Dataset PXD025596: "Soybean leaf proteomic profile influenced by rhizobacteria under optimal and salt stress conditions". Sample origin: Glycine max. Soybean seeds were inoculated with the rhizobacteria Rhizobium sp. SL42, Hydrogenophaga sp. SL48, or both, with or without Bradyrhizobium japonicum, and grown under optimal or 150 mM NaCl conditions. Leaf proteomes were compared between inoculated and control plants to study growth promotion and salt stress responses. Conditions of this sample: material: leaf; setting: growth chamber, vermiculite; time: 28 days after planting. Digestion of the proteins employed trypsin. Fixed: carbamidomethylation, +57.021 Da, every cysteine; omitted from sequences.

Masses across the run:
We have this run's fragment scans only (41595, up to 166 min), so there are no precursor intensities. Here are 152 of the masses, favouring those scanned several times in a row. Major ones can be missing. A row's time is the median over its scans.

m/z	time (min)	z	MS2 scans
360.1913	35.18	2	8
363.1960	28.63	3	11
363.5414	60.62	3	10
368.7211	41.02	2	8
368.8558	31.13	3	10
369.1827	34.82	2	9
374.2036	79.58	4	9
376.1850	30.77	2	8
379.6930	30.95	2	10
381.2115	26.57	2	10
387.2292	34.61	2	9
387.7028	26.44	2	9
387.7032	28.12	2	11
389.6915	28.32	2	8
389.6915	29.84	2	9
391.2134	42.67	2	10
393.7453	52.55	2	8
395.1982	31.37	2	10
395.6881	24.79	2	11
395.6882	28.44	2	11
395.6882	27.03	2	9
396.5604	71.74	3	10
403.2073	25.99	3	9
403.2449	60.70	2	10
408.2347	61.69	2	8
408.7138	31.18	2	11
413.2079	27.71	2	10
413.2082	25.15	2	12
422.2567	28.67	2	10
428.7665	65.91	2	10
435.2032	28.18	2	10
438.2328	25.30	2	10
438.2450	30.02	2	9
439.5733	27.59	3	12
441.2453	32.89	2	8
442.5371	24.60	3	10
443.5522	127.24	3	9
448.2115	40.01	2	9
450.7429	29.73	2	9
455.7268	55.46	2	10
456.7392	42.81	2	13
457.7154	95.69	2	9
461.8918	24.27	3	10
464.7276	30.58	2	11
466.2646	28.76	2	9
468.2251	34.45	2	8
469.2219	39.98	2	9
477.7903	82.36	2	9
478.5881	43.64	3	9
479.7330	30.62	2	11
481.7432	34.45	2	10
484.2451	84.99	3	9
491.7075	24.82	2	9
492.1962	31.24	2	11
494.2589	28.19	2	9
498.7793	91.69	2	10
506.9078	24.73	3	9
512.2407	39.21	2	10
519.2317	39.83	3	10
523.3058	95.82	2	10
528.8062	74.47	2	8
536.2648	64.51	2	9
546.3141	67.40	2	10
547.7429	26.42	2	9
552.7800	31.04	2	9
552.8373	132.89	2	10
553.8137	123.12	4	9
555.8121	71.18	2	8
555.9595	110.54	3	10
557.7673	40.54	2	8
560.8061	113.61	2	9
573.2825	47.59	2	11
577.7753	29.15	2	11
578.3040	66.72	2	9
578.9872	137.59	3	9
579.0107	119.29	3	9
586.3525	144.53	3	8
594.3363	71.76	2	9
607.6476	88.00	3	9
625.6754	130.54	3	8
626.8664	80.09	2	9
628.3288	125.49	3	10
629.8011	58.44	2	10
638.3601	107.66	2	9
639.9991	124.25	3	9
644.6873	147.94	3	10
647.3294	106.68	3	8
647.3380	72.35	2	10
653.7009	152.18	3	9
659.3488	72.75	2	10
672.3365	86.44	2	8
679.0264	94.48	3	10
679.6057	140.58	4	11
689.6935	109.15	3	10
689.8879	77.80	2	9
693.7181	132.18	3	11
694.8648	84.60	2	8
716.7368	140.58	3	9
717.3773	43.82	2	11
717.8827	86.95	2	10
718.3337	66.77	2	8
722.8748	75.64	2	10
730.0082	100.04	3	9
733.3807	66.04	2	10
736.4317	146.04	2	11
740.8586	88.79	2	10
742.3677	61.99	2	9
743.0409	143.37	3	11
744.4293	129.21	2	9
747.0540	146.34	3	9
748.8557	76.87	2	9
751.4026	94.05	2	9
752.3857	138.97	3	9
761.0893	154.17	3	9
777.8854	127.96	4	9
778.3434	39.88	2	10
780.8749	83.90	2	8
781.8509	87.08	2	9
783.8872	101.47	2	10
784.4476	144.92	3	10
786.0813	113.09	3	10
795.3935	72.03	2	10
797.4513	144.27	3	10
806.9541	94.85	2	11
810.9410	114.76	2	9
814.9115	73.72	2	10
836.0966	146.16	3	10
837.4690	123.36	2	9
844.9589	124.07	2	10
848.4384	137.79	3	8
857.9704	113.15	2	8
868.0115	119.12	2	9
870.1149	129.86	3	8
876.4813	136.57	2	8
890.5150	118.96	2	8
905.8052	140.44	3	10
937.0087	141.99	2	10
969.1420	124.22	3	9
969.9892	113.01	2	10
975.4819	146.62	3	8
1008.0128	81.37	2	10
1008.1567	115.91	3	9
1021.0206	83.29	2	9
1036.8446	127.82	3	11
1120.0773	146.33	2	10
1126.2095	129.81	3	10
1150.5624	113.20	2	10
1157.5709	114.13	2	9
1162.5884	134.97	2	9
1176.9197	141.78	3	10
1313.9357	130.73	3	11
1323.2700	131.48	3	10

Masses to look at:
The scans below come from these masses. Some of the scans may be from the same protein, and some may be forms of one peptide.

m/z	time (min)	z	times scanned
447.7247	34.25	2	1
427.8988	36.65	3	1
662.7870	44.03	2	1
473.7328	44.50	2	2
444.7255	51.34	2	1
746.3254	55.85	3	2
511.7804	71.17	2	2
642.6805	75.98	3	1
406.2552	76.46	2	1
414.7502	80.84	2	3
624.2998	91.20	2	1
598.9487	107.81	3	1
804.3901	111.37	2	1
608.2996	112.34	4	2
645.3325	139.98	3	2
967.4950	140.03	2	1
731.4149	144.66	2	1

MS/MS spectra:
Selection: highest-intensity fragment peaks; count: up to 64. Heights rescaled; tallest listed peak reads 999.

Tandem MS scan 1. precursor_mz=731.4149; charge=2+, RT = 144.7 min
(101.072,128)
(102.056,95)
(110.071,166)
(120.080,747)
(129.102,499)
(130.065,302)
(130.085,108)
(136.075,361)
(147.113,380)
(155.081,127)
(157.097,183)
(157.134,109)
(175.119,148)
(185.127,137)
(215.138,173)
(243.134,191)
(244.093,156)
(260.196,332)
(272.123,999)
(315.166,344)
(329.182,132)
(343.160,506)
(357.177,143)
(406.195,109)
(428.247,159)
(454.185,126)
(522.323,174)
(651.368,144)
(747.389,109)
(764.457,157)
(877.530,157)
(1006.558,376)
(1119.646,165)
Leading candidate: VGDAIEILEYVLK
Confidence in the match: confident, 99%
From: Uncharacterized protein (LOC100815100, I1KPM9)
Peaks accounted for: y1 147.113, y2 260.196, y4 522.323, y5 651.368, y6 764.457, y7 877.530, y9 1119.646, b2 157.097, b3 272.123, b4 343.160, y1-NH3 130.085, a2 129.102, a4 315.166, AI-CO internal 157.134, AI internal 185.127, IE-CO internal 215.138, IE internal 243.134, GDA internal 244.093, GDAI internal 357.177, LEY internal 406.195, imm(E) 102.056, imm(Y) 136.075

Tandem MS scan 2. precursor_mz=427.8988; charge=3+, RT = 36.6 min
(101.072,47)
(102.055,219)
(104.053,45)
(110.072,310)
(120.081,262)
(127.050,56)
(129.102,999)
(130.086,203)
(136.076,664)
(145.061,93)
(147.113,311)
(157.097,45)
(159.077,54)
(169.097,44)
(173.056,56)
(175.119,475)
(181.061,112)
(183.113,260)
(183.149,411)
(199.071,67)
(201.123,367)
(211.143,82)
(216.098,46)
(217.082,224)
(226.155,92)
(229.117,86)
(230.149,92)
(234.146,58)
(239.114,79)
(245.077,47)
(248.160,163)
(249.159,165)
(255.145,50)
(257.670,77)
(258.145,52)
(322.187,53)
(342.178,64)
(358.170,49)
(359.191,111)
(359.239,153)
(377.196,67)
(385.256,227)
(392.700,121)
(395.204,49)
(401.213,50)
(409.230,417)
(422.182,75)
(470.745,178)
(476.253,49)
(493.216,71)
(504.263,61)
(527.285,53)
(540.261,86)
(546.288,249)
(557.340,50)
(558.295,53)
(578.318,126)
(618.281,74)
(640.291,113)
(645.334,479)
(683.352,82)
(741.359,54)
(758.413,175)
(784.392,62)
Leading candidate: EVIGVTHHPHR
Confidence in the match: confident, 99%
From: WD40 repeat-containing protein SMU1 (LOC100775852, I1K4C0)
Peaks accounted for: y1 175.119, y3 409.230, y4 546.288, y5 683.352, y5++ 342.178, y6 784.392, y6++ 392.700, y8++ 470.745, y9++ 527.285, b2 229.117, a1 102.055, a2 201.123, GVT internal 258.145, GVTH internal 395.204, imm(H) 110.072

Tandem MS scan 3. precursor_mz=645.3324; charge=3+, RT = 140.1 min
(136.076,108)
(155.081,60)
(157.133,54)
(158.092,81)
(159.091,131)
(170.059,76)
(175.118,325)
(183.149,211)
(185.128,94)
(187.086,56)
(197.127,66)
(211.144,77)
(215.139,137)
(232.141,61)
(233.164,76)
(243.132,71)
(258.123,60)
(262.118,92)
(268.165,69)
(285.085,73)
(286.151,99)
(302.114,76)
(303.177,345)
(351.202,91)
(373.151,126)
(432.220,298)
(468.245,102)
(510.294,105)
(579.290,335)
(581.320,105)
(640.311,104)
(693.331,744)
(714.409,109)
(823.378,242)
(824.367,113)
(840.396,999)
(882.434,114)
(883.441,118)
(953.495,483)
Leading candidate: LEGPIAWDVLFNFEQR
Confidence in the match: confident, 99%
From: Phospholipase D (LOC100794849, I1KH24)
Peaks accounted for: y1 175.118, y2 303.177, y3 432.220, y4 579.290, y5 693.331, y6 840.396, y7 953.495, b2 243.132, b5 510.294, b6 581.320, b8 882.434, y1-NH3 158.092, y2-NH3 286.151, y6-NH3 823.378, y7-H2O++ 468.245, a2 215.139, GP internal 155.081, IA-CO internal 157.133, PI-CO internal 183.149, IA internal 185.128, PI internal 211.144, AW internal 258.123, FN internal 262.118, GPI internal 268.165, WD internal 302.114, AWD internal 373.151, imm(W) 159.091, b8 isotope 883.441

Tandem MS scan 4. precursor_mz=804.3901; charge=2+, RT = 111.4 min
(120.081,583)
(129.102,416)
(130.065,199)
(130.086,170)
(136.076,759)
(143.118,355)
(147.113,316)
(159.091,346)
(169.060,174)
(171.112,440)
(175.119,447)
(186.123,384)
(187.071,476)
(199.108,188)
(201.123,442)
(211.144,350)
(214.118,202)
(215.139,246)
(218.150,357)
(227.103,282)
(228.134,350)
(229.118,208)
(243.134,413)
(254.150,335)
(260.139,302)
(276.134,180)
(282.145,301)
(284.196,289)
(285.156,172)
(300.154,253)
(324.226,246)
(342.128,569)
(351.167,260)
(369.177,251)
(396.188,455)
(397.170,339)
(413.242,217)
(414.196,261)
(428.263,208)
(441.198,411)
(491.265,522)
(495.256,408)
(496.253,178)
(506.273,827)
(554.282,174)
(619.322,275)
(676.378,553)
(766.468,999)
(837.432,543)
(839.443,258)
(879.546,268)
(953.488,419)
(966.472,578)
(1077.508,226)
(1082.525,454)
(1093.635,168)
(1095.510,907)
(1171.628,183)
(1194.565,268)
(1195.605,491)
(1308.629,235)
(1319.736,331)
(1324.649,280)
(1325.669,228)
Leading candidate: EGLNVEEAFQCIAK
Confidence in the match: tentative, 50%
Not ruled out: EGINVEEAFQCIAK - tentative, 50%
From: a variant or close relative of Ras-related protein Rab7 (Q43463)
Peaks accounted for (first sequence): y1 147.113, y2 218.150, y4 491.265, y5 619.322, y7 837.432, y8 966.472, y9 1095.510, y10 1194.565, y11 1308.629, b2 187.071, b3 300.154, b4 414.196, y1-H2O 129.102, y1-NH3 130.086, y2-NH3 201.123, y9-H2O 1077.508, b2-H2O 169.060, b3-H2O 282.145, b4-H2O 396.188, b4-NH3 397.170, b5-H2O 495.256, GLN internal 285.156, imm(F) 120.081
Probable second peptide in the scan: AVIELENYGLPFSR (2+, m/z 804.43): b2 171.112, y1 175.119, b3 284.196, b4 413.242, y4 506.273, y6 676.378, y7 839.443, y8 953.488, y9 1082.525, y10 1195.605, y11 1324.649

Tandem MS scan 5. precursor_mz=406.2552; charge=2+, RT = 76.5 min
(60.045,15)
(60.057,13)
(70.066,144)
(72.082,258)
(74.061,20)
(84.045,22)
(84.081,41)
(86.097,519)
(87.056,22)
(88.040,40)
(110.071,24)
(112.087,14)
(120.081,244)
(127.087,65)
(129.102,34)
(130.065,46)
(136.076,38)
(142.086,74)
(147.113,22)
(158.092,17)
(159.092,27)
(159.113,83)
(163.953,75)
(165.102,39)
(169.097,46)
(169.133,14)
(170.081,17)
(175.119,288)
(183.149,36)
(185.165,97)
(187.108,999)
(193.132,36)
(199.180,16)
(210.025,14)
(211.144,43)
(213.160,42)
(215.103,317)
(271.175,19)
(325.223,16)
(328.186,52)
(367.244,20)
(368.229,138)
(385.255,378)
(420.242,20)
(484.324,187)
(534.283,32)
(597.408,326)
Leading candidate: DVLVPLR
Confidence in the match: fairly confident, 95%
From: Phospholipase D (LOC100794849, I1KH24)
Peaks accounted for: y1 175.119, y3 385.255, y4 484.324, y5 597.408, b2 215.103, b3 328.186, y1-NH3 158.092, y2-NH3 271.175, y3-H2O 367.244, y3-NH3 368.229, a1 88.040, a2 187.108, PL-CO internal 183.149, VL-CO internal 185.165, PL internal 211.144, VL internal 213.160, imm(P) 70.066, imm(V) 72.082, imm(L/I) 86.097, imm(R-NH3) 112.087

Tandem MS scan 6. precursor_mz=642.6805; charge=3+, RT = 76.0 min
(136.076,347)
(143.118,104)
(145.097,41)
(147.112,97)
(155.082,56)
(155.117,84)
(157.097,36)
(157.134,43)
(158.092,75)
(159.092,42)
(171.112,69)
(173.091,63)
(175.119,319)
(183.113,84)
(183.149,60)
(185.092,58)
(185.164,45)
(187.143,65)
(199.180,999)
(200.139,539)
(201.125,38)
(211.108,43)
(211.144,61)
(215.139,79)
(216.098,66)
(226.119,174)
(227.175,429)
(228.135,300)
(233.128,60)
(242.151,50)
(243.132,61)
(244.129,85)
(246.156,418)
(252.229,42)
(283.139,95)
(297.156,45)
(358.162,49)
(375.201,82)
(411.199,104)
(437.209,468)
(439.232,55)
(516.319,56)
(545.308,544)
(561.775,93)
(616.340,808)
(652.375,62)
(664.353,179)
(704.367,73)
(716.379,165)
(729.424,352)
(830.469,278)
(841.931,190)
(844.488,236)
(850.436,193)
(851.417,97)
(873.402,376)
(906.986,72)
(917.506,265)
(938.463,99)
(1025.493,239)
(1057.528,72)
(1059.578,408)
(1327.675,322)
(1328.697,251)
Leading candidate: LLEDKPGQQSTIAGIEAR
Confidence in the match: confident, 99%
From: Uncharacterized protein (LOC100815100, I1KPM9)
Peaks accounted for: y1 175.119, y2 246.156, y3 375.201, y5 545.308, y6 616.340, y7 729.424, y8 830.469, y9 917.506, y13 1327.675, y13++ 664.353, y16++ 850.436, y17++ 906.986, b2 227.175, y1-NH3 158.092, y16-NH3++ 841.931, a2 199.180, GI-CO internal 143.118, PG internal 155.082, GI internal 171.112, TI-CO internal 187.143, TI internal 215.139, QS internal 216.098, IAG internal 242.151, LE internal 243.132, DK internal 244.129, PGQ internal 283.139, LED internal 358.162, PGQQ internal 411.199

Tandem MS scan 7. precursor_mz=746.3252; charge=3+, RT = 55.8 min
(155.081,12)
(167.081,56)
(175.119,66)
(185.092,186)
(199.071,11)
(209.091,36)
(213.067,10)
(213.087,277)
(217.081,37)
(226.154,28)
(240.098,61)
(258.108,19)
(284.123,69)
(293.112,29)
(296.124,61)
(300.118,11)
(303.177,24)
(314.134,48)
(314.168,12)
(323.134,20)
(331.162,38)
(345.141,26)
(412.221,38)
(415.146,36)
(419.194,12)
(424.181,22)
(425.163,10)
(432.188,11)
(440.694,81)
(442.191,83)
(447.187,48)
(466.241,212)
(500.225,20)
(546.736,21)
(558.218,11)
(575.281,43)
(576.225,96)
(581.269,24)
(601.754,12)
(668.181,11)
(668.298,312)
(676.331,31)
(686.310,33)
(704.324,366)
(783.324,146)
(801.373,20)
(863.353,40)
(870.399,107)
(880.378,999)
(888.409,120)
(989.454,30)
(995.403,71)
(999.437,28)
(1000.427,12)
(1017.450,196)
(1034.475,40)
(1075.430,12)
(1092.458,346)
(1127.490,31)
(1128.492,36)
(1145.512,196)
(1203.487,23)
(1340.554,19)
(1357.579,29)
Leading candidate: KPGEYEPSEQPDPDSDYQR
Confidence in the match: confident, 99%
From: Phospholipase D (LOC100794849, I1KH24)
Peaks accounted for: y1 175.119, y2 303.177, y3 466.241, y4 581.269, y5 668.298, y6 783.324, y7 880.378, y7++ 440.694, y8 995.403, y9 1092.458, y9++ 546.736, b2 226.154, b4 412.221, b5 575.281, b6 704.324, b7 801.373, b8 888.409, b9 1017.450, b10 1145.512, b12 1357.579, y7-NH3 863.353, y9-NH3 1075.430, y10-NH3 1203.487, y10-H2O++ 601.754, b6-H2O 686.310, b8-H2O 870.399, b9-H2O 999.437, b9-NH3 1000.427, b9-H2O++ 500.225, b10-H2O 1127.490, b10-NH3 1128.492, b12-NH3 1340.554, a6 676.331, a9 989.454, PG internal 155.081, PS-H2O internal 167.081, PS internal 185.092, SE-H2O internal 199.071, PD internal 213.087, SE internal 217.081, EQ-H2O internal 240.098, EQ internal 258.108, PGE internal 284.123, EY internal 293.112, EPS-H2O internal 296.124, PDS internal 300.118, EPS internal 314.134, SEQ internal 345.141, DPDS internal 415.146, PDPD internal 425.163, PSEQ internal 442.191, PGEY internal 447.187, PGEYE internal 576.225

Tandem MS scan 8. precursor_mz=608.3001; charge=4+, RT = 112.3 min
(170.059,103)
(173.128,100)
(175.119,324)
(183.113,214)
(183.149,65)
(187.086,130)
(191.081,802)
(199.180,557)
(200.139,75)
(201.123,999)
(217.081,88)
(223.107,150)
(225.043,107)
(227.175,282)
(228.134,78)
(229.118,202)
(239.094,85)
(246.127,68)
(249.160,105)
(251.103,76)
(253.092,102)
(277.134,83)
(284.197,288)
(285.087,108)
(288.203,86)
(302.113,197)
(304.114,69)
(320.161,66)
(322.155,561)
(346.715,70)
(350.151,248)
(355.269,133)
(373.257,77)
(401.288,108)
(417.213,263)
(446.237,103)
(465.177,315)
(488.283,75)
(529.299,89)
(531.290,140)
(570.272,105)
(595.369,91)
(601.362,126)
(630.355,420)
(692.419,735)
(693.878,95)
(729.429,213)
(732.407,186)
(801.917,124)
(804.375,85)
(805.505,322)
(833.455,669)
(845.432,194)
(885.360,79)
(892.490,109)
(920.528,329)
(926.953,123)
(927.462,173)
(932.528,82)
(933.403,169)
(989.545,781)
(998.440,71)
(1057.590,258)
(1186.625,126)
Leading candidate: YWDLYSSESLEHDLPGHLLR
Confidence in the match: tentative, 50%
Not ruled out: YWDIYSSESLEHDLPGHLLR - tentative, 50%
From: Phospholipase D (LOC100794849, I1KH24)
Peaks accounted for (first sequence): y1 175.119, y2 288.203, y3 401.288, y5 595.369, y6 692.419, y6++ 346.715, y7 805.505, y8 920.528, y9 1057.590, y9++ 529.299, y10 1186.625, y12++ 693.878, y14++ 801.917, y15++ 845.432, b2 350.151, b3 465.177, a2 322.155, SSE internal 304.114

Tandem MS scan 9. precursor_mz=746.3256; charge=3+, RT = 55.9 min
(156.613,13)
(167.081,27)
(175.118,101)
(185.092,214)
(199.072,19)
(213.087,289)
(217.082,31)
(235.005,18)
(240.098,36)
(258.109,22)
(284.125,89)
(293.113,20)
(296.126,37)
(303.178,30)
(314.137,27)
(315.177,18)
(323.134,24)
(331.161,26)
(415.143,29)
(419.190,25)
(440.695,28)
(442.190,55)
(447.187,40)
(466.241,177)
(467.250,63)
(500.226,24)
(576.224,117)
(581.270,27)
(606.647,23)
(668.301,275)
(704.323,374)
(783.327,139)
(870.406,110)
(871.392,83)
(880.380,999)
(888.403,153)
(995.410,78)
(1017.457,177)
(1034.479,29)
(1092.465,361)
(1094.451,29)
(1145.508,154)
Same precursor as scan 7 and at about the same time. The peaks in common include scan 7's y3, y4, y5, y6, y7, y7++, y8 and y9.
Leading candidate: KPGEYEPSEQPDPDSDYQR
Confidence in the match: confident, 99%
From: Phospholipase D (LOC100794849, I1KH24)
Peaks accounted for: y1 175.118, y2 303.178, y3 466.241, y4 581.270, y5 668.301, y6 783.327, y7 880.380, y7++ 440.695, y8 995.410, y9 1092.465, b6 704.323, b8 888.403, b9 1017.457, b10 1145.508, b8-H2O 870.406, b8-NH3 871.392, b9-H2O++ 500.226, PS-H2O internal 167.081, PS internal 185.092, SE-H2O internal 199.072, PD internal 213.087, SE internal 217.082, EQ-H2O internal 240.098, EQ internal 258.109, PGE internal 284.125, EY internal 293.113, EPS-H2O internal 296.126, EPS internal 314.137, DPDS internal 415.143, PGEY internal 447.187

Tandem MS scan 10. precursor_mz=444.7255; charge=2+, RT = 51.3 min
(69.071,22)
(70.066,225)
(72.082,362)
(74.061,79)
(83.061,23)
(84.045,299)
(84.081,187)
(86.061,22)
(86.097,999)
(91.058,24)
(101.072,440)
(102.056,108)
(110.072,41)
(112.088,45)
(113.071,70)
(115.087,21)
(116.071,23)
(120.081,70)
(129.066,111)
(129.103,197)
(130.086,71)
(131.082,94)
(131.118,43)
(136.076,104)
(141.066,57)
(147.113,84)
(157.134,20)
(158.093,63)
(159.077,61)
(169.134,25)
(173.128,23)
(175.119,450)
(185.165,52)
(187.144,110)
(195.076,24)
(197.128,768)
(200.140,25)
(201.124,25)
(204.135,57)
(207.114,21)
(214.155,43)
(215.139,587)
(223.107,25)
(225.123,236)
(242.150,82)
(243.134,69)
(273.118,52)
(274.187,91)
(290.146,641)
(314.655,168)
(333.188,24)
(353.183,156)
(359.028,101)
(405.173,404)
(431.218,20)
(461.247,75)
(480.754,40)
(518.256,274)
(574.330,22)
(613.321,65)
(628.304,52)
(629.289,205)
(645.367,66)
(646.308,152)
Leading candidate: ELQIDDR
Confidence in the match: confident, 99%
From: Ras-related protein Rab7 (Q43463)
Peaks accounted for: y1 175.119, y2 290.146, y3 405.173, y4 518.256, b2 243.134, y1-NH3 158.093, y2-NH3 273.118, y5-H2O 628.304, y5-NH3 629.289, y5-H2O++ 314.655, b2-H2O 225.123, b3-H2O 353.183, a1 102.056, a2 215.139, LQ-CO internal 214.155, LQ internal 242.150, imm(E-H2O) 84.045, imm(L/I) 86.097, imm(Q) 101.072, imm(R-NH3) 112.088

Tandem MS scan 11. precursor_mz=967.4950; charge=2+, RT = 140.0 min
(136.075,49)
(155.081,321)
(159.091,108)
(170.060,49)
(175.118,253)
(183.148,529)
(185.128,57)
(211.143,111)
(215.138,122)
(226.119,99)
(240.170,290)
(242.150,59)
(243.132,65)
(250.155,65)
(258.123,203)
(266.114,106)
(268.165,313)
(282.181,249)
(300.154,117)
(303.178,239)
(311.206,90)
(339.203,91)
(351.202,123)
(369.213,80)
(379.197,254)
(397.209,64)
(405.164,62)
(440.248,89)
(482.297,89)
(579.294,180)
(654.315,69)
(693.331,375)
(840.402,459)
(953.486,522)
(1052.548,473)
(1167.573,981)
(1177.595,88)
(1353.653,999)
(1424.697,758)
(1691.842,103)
The same neutral mass as scan 3, at another charge and at about the same time. The peaks in common include scan 3's b2, y1, y2, y4, y5, y6 and y7.
Leading candidate: LEGPIAWDVLFNFEQR
Confidence in the match: confident, 99%
From: Phospholipase D (LOC100794849, I1KH24)
Peaks accounted for: y1 175.118, y2 303.178, y4 579.294, y5 693.331, y6 840.402, y7 953.486, y8 1052.548, y9 1167.573, y10 1353.653, y11 1424.697, y14 1691.842, b2 243.132, b3 300.154, b4 397.209, b4-H2O 379.197, a2 215.138, a4 369.213, GP internal 155.081, PI-CO internal 183.148, IA internal 185.128, PI internal 211.143, AW internal 258.123, GPI internal 268.165, PIA internal 282.181, GPIA internal 339.203, imm(W) 159.091

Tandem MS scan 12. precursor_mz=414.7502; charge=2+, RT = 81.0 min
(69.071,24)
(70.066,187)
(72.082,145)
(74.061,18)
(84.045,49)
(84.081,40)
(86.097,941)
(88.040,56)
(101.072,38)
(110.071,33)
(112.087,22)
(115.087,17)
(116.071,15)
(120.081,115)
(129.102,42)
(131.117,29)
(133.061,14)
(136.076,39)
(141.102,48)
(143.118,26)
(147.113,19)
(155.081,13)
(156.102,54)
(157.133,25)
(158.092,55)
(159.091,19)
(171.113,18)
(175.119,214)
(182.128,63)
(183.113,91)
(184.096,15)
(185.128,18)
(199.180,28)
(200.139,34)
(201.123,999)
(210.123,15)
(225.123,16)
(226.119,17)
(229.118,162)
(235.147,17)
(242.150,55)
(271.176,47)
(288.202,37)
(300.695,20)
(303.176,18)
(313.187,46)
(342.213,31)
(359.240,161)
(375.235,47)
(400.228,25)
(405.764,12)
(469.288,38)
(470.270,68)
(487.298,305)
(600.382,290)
Leading candidate: DIIQALR
Confidence in the match: confident, 99%
From: Phospholipase D (LOC100794849, I1KH24)
Peaks accounted for: y1 175.119, y2 288.202, y3 359.240, y4 487.298, y5 600.382, y5++ 300.695, b2 229.118, y1-NH3 158.092, y2-NH3 271.176, y3-NH3 342.213, y4-H2O 469.288, a1 88.040, a2 201.123, AL-CO internal 157.133, AL internal 185.128, IQ internal 242.150, IQA internal 313.187, imm(Q-NH3) 84.045, imm(L/I) 86.097, imm(Q) 101.072, imm(R-NH3) 112.087

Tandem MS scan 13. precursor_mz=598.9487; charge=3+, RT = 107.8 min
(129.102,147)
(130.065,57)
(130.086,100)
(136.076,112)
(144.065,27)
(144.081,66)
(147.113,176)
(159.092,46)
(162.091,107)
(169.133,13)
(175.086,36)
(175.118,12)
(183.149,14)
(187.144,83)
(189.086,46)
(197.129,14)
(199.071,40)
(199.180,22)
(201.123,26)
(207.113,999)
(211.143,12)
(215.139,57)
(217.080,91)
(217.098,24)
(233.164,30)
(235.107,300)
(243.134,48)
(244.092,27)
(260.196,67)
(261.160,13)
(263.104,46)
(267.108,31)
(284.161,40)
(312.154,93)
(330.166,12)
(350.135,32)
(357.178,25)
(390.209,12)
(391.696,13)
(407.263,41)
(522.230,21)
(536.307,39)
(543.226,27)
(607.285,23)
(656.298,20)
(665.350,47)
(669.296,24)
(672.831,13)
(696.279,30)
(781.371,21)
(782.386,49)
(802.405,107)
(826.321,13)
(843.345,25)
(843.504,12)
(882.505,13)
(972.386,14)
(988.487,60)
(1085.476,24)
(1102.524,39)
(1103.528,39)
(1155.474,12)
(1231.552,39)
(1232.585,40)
Leading candidate: SFDTLENWHEEFLK
Confidence in the match: confident, 99%
From: Ras-related protein Rab7 (Q43463)
Peaks accounted for: y1 147.113, y2 260.196, y3 407.263, y4 536.307, y5 665.350, y6 802.405, y7 988.487, y8 1102.524, y10++ 672.831, b2 235.107, b3 350.135, y1-H2O 129.102, y1-NH3 130.086, y9-H2O++ 607.285, b2-H2O 217.098, a2 207.113, TL-CO internal 187.144, DT-CO internal 189.086, TL-H2O internal 197.129, DT-H2O internal 199.071, TL internal 215.139, DT internal 217.080, FL-CO internal 233.164, LE internal 243.134, EN internal 244.092, FL internal 261.160, FD internal 263.104, HE internal 267.108, DTL-H2O internal 312.154, DTL internal 330.166, LEN internal 357.178, imm(W) 159.092, y8 isotope 1103.528

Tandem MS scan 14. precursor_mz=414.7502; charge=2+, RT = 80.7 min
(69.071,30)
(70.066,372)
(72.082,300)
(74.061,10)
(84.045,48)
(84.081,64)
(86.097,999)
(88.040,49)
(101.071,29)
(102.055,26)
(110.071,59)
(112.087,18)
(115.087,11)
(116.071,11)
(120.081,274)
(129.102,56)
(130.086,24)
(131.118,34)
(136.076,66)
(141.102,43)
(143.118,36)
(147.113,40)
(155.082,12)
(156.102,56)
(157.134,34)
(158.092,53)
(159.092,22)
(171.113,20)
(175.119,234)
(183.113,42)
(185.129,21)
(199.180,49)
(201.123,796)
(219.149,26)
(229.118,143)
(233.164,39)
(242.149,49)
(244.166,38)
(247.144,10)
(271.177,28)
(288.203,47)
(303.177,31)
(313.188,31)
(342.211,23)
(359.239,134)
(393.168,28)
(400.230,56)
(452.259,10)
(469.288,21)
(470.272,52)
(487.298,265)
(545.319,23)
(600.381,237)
The same precursor as scan 12 and at about the same time. Recurring here: that scan's b2, y1, y2, y3, y4 and y5.
Leading candidate: DIIQALR
Confidence in the match: confident, 99%
From: Phospholipase D (LOC100794849, I1KH24)
Peaks accounted for: y1 175.119, y2 288.203, y3 359.239, y4 487.298, y5 600.381, b2 229.118, y1-NH3 158.092, y2-NH3 271.177, y3-NH3 342.211, y4-H2O 469.288, y4-NH3 470.272, a1 88.040, a2 201.123, AL-CO internal 157.134, AL internal 185.129, IQ internal 242.149, IQA internal 313.188, imm(Q-NH3) 84.045, imm(L/I) 86.097, imm(Q) 101.071, imm(R-NH3) 112.087

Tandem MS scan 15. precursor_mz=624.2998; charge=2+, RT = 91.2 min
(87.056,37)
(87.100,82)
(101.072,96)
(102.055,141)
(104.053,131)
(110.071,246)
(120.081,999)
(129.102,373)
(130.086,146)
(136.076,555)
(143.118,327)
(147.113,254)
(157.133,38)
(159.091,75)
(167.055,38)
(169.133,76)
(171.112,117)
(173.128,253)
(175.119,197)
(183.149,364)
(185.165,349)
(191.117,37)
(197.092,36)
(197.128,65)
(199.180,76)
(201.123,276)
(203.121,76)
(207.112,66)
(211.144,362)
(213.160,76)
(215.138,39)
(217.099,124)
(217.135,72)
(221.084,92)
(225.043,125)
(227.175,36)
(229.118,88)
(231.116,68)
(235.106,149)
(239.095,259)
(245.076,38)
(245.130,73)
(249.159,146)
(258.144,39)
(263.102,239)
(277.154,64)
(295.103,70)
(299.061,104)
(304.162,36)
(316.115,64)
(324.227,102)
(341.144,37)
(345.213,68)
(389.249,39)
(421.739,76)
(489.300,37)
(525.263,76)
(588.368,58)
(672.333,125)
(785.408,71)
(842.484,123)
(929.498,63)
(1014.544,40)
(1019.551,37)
Leading candidate: FDEAIFSYQK
Confidence in the match: confident, 99%
From: Uncharacterized protein (LOC100815100, I1KPM9)
Peaks accounted for: y1 147.113, y4 525.263, y5 672.333, y6 785.408, b2 263.102, y1-H2O 129.102, y1-NH3 130.086, y2-NH3 258.144, a2 235.106, DEA internal 316.115, imm(Q) 101.072, imm(E) 102.055, imm(F) 120.081, imm(Y) 136.076

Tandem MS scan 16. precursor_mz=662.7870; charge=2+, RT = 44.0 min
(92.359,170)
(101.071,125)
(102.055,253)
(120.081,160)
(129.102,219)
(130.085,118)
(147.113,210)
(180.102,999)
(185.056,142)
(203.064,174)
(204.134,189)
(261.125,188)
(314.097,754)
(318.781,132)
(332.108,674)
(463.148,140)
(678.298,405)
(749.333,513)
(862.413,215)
Leading candidate: DSEMLASGSQDGK
Confidence in the match: confident, 99%
From: WD40 repeat-containing protein SMU1 (LOC100775852, I1K4C0)
Peaks accounted for: y1 147.113, y2 204.134, y7 678.298, y8 749.333, y9 862.413, b2 203.064, b3 332.108, b4 463.148, y1-H2O 129.102, y1-NH3 130.085, b2-H2O 185.056, b3-H2O 314.097, imm(Q) 101.071, imm(E) 102.055

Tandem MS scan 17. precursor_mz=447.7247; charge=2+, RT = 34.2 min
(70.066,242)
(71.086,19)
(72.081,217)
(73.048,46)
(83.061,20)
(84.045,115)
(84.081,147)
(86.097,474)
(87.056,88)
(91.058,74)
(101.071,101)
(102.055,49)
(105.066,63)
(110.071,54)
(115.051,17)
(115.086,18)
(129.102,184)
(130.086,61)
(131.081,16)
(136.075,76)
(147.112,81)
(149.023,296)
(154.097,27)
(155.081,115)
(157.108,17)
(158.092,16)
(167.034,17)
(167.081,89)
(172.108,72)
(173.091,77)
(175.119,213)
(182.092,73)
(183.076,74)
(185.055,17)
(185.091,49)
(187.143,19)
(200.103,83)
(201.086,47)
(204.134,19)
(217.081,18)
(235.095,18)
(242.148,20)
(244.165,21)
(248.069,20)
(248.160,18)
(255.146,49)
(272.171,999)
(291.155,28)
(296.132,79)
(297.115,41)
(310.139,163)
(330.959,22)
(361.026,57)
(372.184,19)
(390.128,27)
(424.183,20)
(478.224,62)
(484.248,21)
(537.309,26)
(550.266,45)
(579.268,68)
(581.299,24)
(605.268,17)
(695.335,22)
Leading candidate: QANPPDPR
Confidence in the match: confident, 99%
From: Ras-related protein Rab7 (Q43463)
Peaks accounted for: y1 175.119, y2 272.171, y4 484.248, y5 581.299, y5++ 291.155, b2 200.103, y1-H2O 157.108, y1-NH3 158.092, y2-NH3 255.146, b2-H2O 182.092, b2-NH3 183.076, b3-H2O 296.132, b3-NH3 297.115, b6-H2O 605.268, a1 101.071, a2 172.108, PPD internal 310.139, NPPD internal 424.183, imm(P) 70.066, imm(Q-NH3) 84.045, imm(N) 87.056

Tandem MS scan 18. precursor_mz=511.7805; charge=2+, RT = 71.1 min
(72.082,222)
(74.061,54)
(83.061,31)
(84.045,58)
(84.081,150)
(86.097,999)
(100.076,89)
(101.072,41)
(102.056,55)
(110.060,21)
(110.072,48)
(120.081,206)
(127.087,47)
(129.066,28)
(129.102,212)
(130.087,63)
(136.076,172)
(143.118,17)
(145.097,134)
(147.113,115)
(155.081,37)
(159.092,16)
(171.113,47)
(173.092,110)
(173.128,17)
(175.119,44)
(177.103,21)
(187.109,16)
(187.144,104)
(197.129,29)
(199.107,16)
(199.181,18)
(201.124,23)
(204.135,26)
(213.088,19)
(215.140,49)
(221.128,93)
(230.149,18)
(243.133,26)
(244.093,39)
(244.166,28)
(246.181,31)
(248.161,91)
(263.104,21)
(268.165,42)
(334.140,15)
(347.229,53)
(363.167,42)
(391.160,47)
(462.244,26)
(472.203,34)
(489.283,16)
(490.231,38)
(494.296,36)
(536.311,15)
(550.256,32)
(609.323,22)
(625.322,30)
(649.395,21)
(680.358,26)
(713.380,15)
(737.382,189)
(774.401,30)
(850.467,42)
Leading candidate: ATIGADFVTK
Confidence in the match: confident, 99%
From: Ras-related protein Rab7 (Q43463)
Peaks accounted for: y1 147.113, y2 248.161, y3 347.229, y4 494.296, y5 609.323, y6 680.358, y7 737.382, y8 850.467, b2 173.092, y1-H2O 129.102, y1-NH3 130.087, y2-H2O 230.149, b2-H2O 155.081, b3-H2O 268.165, a2 145.097, GA-CO internal 101.072, GA internal 129.066, IG-CO internal 143.118, IG internal 171.113, VT-CO internal 173.128, TI-CO internal 187.144, TI-H2O internal 197.129, VT internal 201.124, TI internal 215.140, GAD internal 244.093, DF internal 263.104, ADF internal 334.140, GADF internal 391.160, imm(V) 72.082, imm(T) 74.061, imm(K-NH3) 84.081, imm(L/I) 86.097, imm(F) 120.081

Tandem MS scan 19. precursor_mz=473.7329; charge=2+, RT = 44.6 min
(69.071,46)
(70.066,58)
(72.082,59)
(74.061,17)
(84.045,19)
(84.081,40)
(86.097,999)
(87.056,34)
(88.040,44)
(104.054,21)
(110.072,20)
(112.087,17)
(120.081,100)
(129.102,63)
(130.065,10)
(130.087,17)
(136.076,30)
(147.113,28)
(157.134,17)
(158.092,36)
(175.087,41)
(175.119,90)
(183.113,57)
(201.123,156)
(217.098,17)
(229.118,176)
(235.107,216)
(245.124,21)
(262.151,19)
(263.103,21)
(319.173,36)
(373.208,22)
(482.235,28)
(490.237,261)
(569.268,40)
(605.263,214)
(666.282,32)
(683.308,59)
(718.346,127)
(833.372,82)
Leading candidate: IDIDGGNSR
Confidence in the match: confident, 99%
From: Ras-related protein Rab7 (Q43463)
Peaks accounted for: y1 175.119, y2 262.151, y5 490.237, y6 605.263, y7 718.346, y8 833.372, b2 229.118, y1-NH3 158.092, y2-NH3 245.124, a2 201.123, imm(L/I) 86.097, imm(N) 87.056, imm(D) 88.040, imm(R-NH3) 112.087
Probable second peptide in the scan: DFNSYGSR (2+, m/z 473.21): b2 263.103, y3 319.173, y4 482.235, y5 569.268, y6 683.308

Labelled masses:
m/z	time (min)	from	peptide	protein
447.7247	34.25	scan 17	QANPPDPR	Ras-related protein Rab7 (Q43463)
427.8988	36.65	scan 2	EVIGVTHHPHR	WD40 repeat-containing protein SMU1 (I1K4C0)
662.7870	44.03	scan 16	DSEMLASGSQDGK	WD40 repeat-containing protein SMU1 (I1K4C0)
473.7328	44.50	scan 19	IDIDGGNSR	Ras-related protein Rab7 (Q43463)
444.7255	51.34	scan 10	ELQIDDR	Ras-related protein Rab7 (Q43463)
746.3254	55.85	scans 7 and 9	KPGEYEPSEQPDPDSDYQR	Phospholipase D (I1KH24)
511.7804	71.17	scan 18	ATIGADFVTK	Ras-related protein Rab7 (Q43463)
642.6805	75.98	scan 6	LLEDKPGQQSTIAGIEAR	Uncharacterized protein (I1KPM9)
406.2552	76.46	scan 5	DVLVPLR	Phospholipase D (I1KH24)
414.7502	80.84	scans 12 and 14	DIIQALR	Phospholipase D (I1KH24)
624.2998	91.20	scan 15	FDEAIFSYQK	Uncharacterized protein (I1KPM9)
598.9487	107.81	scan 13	SFDTLENWHEEFLK	Ras-related protein Rab7 (Q43463)
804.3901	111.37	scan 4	EGLNVEEAFQCIAK (I or L uncertain)	a variant or close relative of Ras-related protein Rab7 (Q43463)
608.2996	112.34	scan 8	YWDLYSSESLEHDLPGHLLR (I or L uncertain)	Phospholipase D (I1KH24)
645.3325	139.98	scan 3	LEGPIAWDVLFNFEQR	Phospholipase D (I1KH24)
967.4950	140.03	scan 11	LEGPIAWDVLFNFEQR	Phospholipase D (I1KH24)
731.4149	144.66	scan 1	VGDAIEILEYVLK	Uncharacterized protein (I1KPM9)

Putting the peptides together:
- Scans 1, 6 and 15: 3 peptides of Uncharacterized protein (LOC100815100, I1KPM9). These scans cover residues 292-301, 390-407 and 502-514 of its 578 residues.
- Scans 2 and 16: 2 peptides of WD40 repeat-containing protein SMU1 (LOC100775852, I1K4C0). These scans cover residues 275-287 and 486-496 of its 513 residues.
- Scans 3, 5, 7, 8, 9, 11, 12 and 14: 5 peptides of Phospholipase D (LOC100794849, I1KH24). These scans cover residues 411-426, 434-440, 600-606, 630-648 and 749-768 of its 809 residues.
- Scans 4, 10, 13, 17, 18 and 19: 6 peptides of Ras-related protein Rab7 (Q43463) or of its close relatives.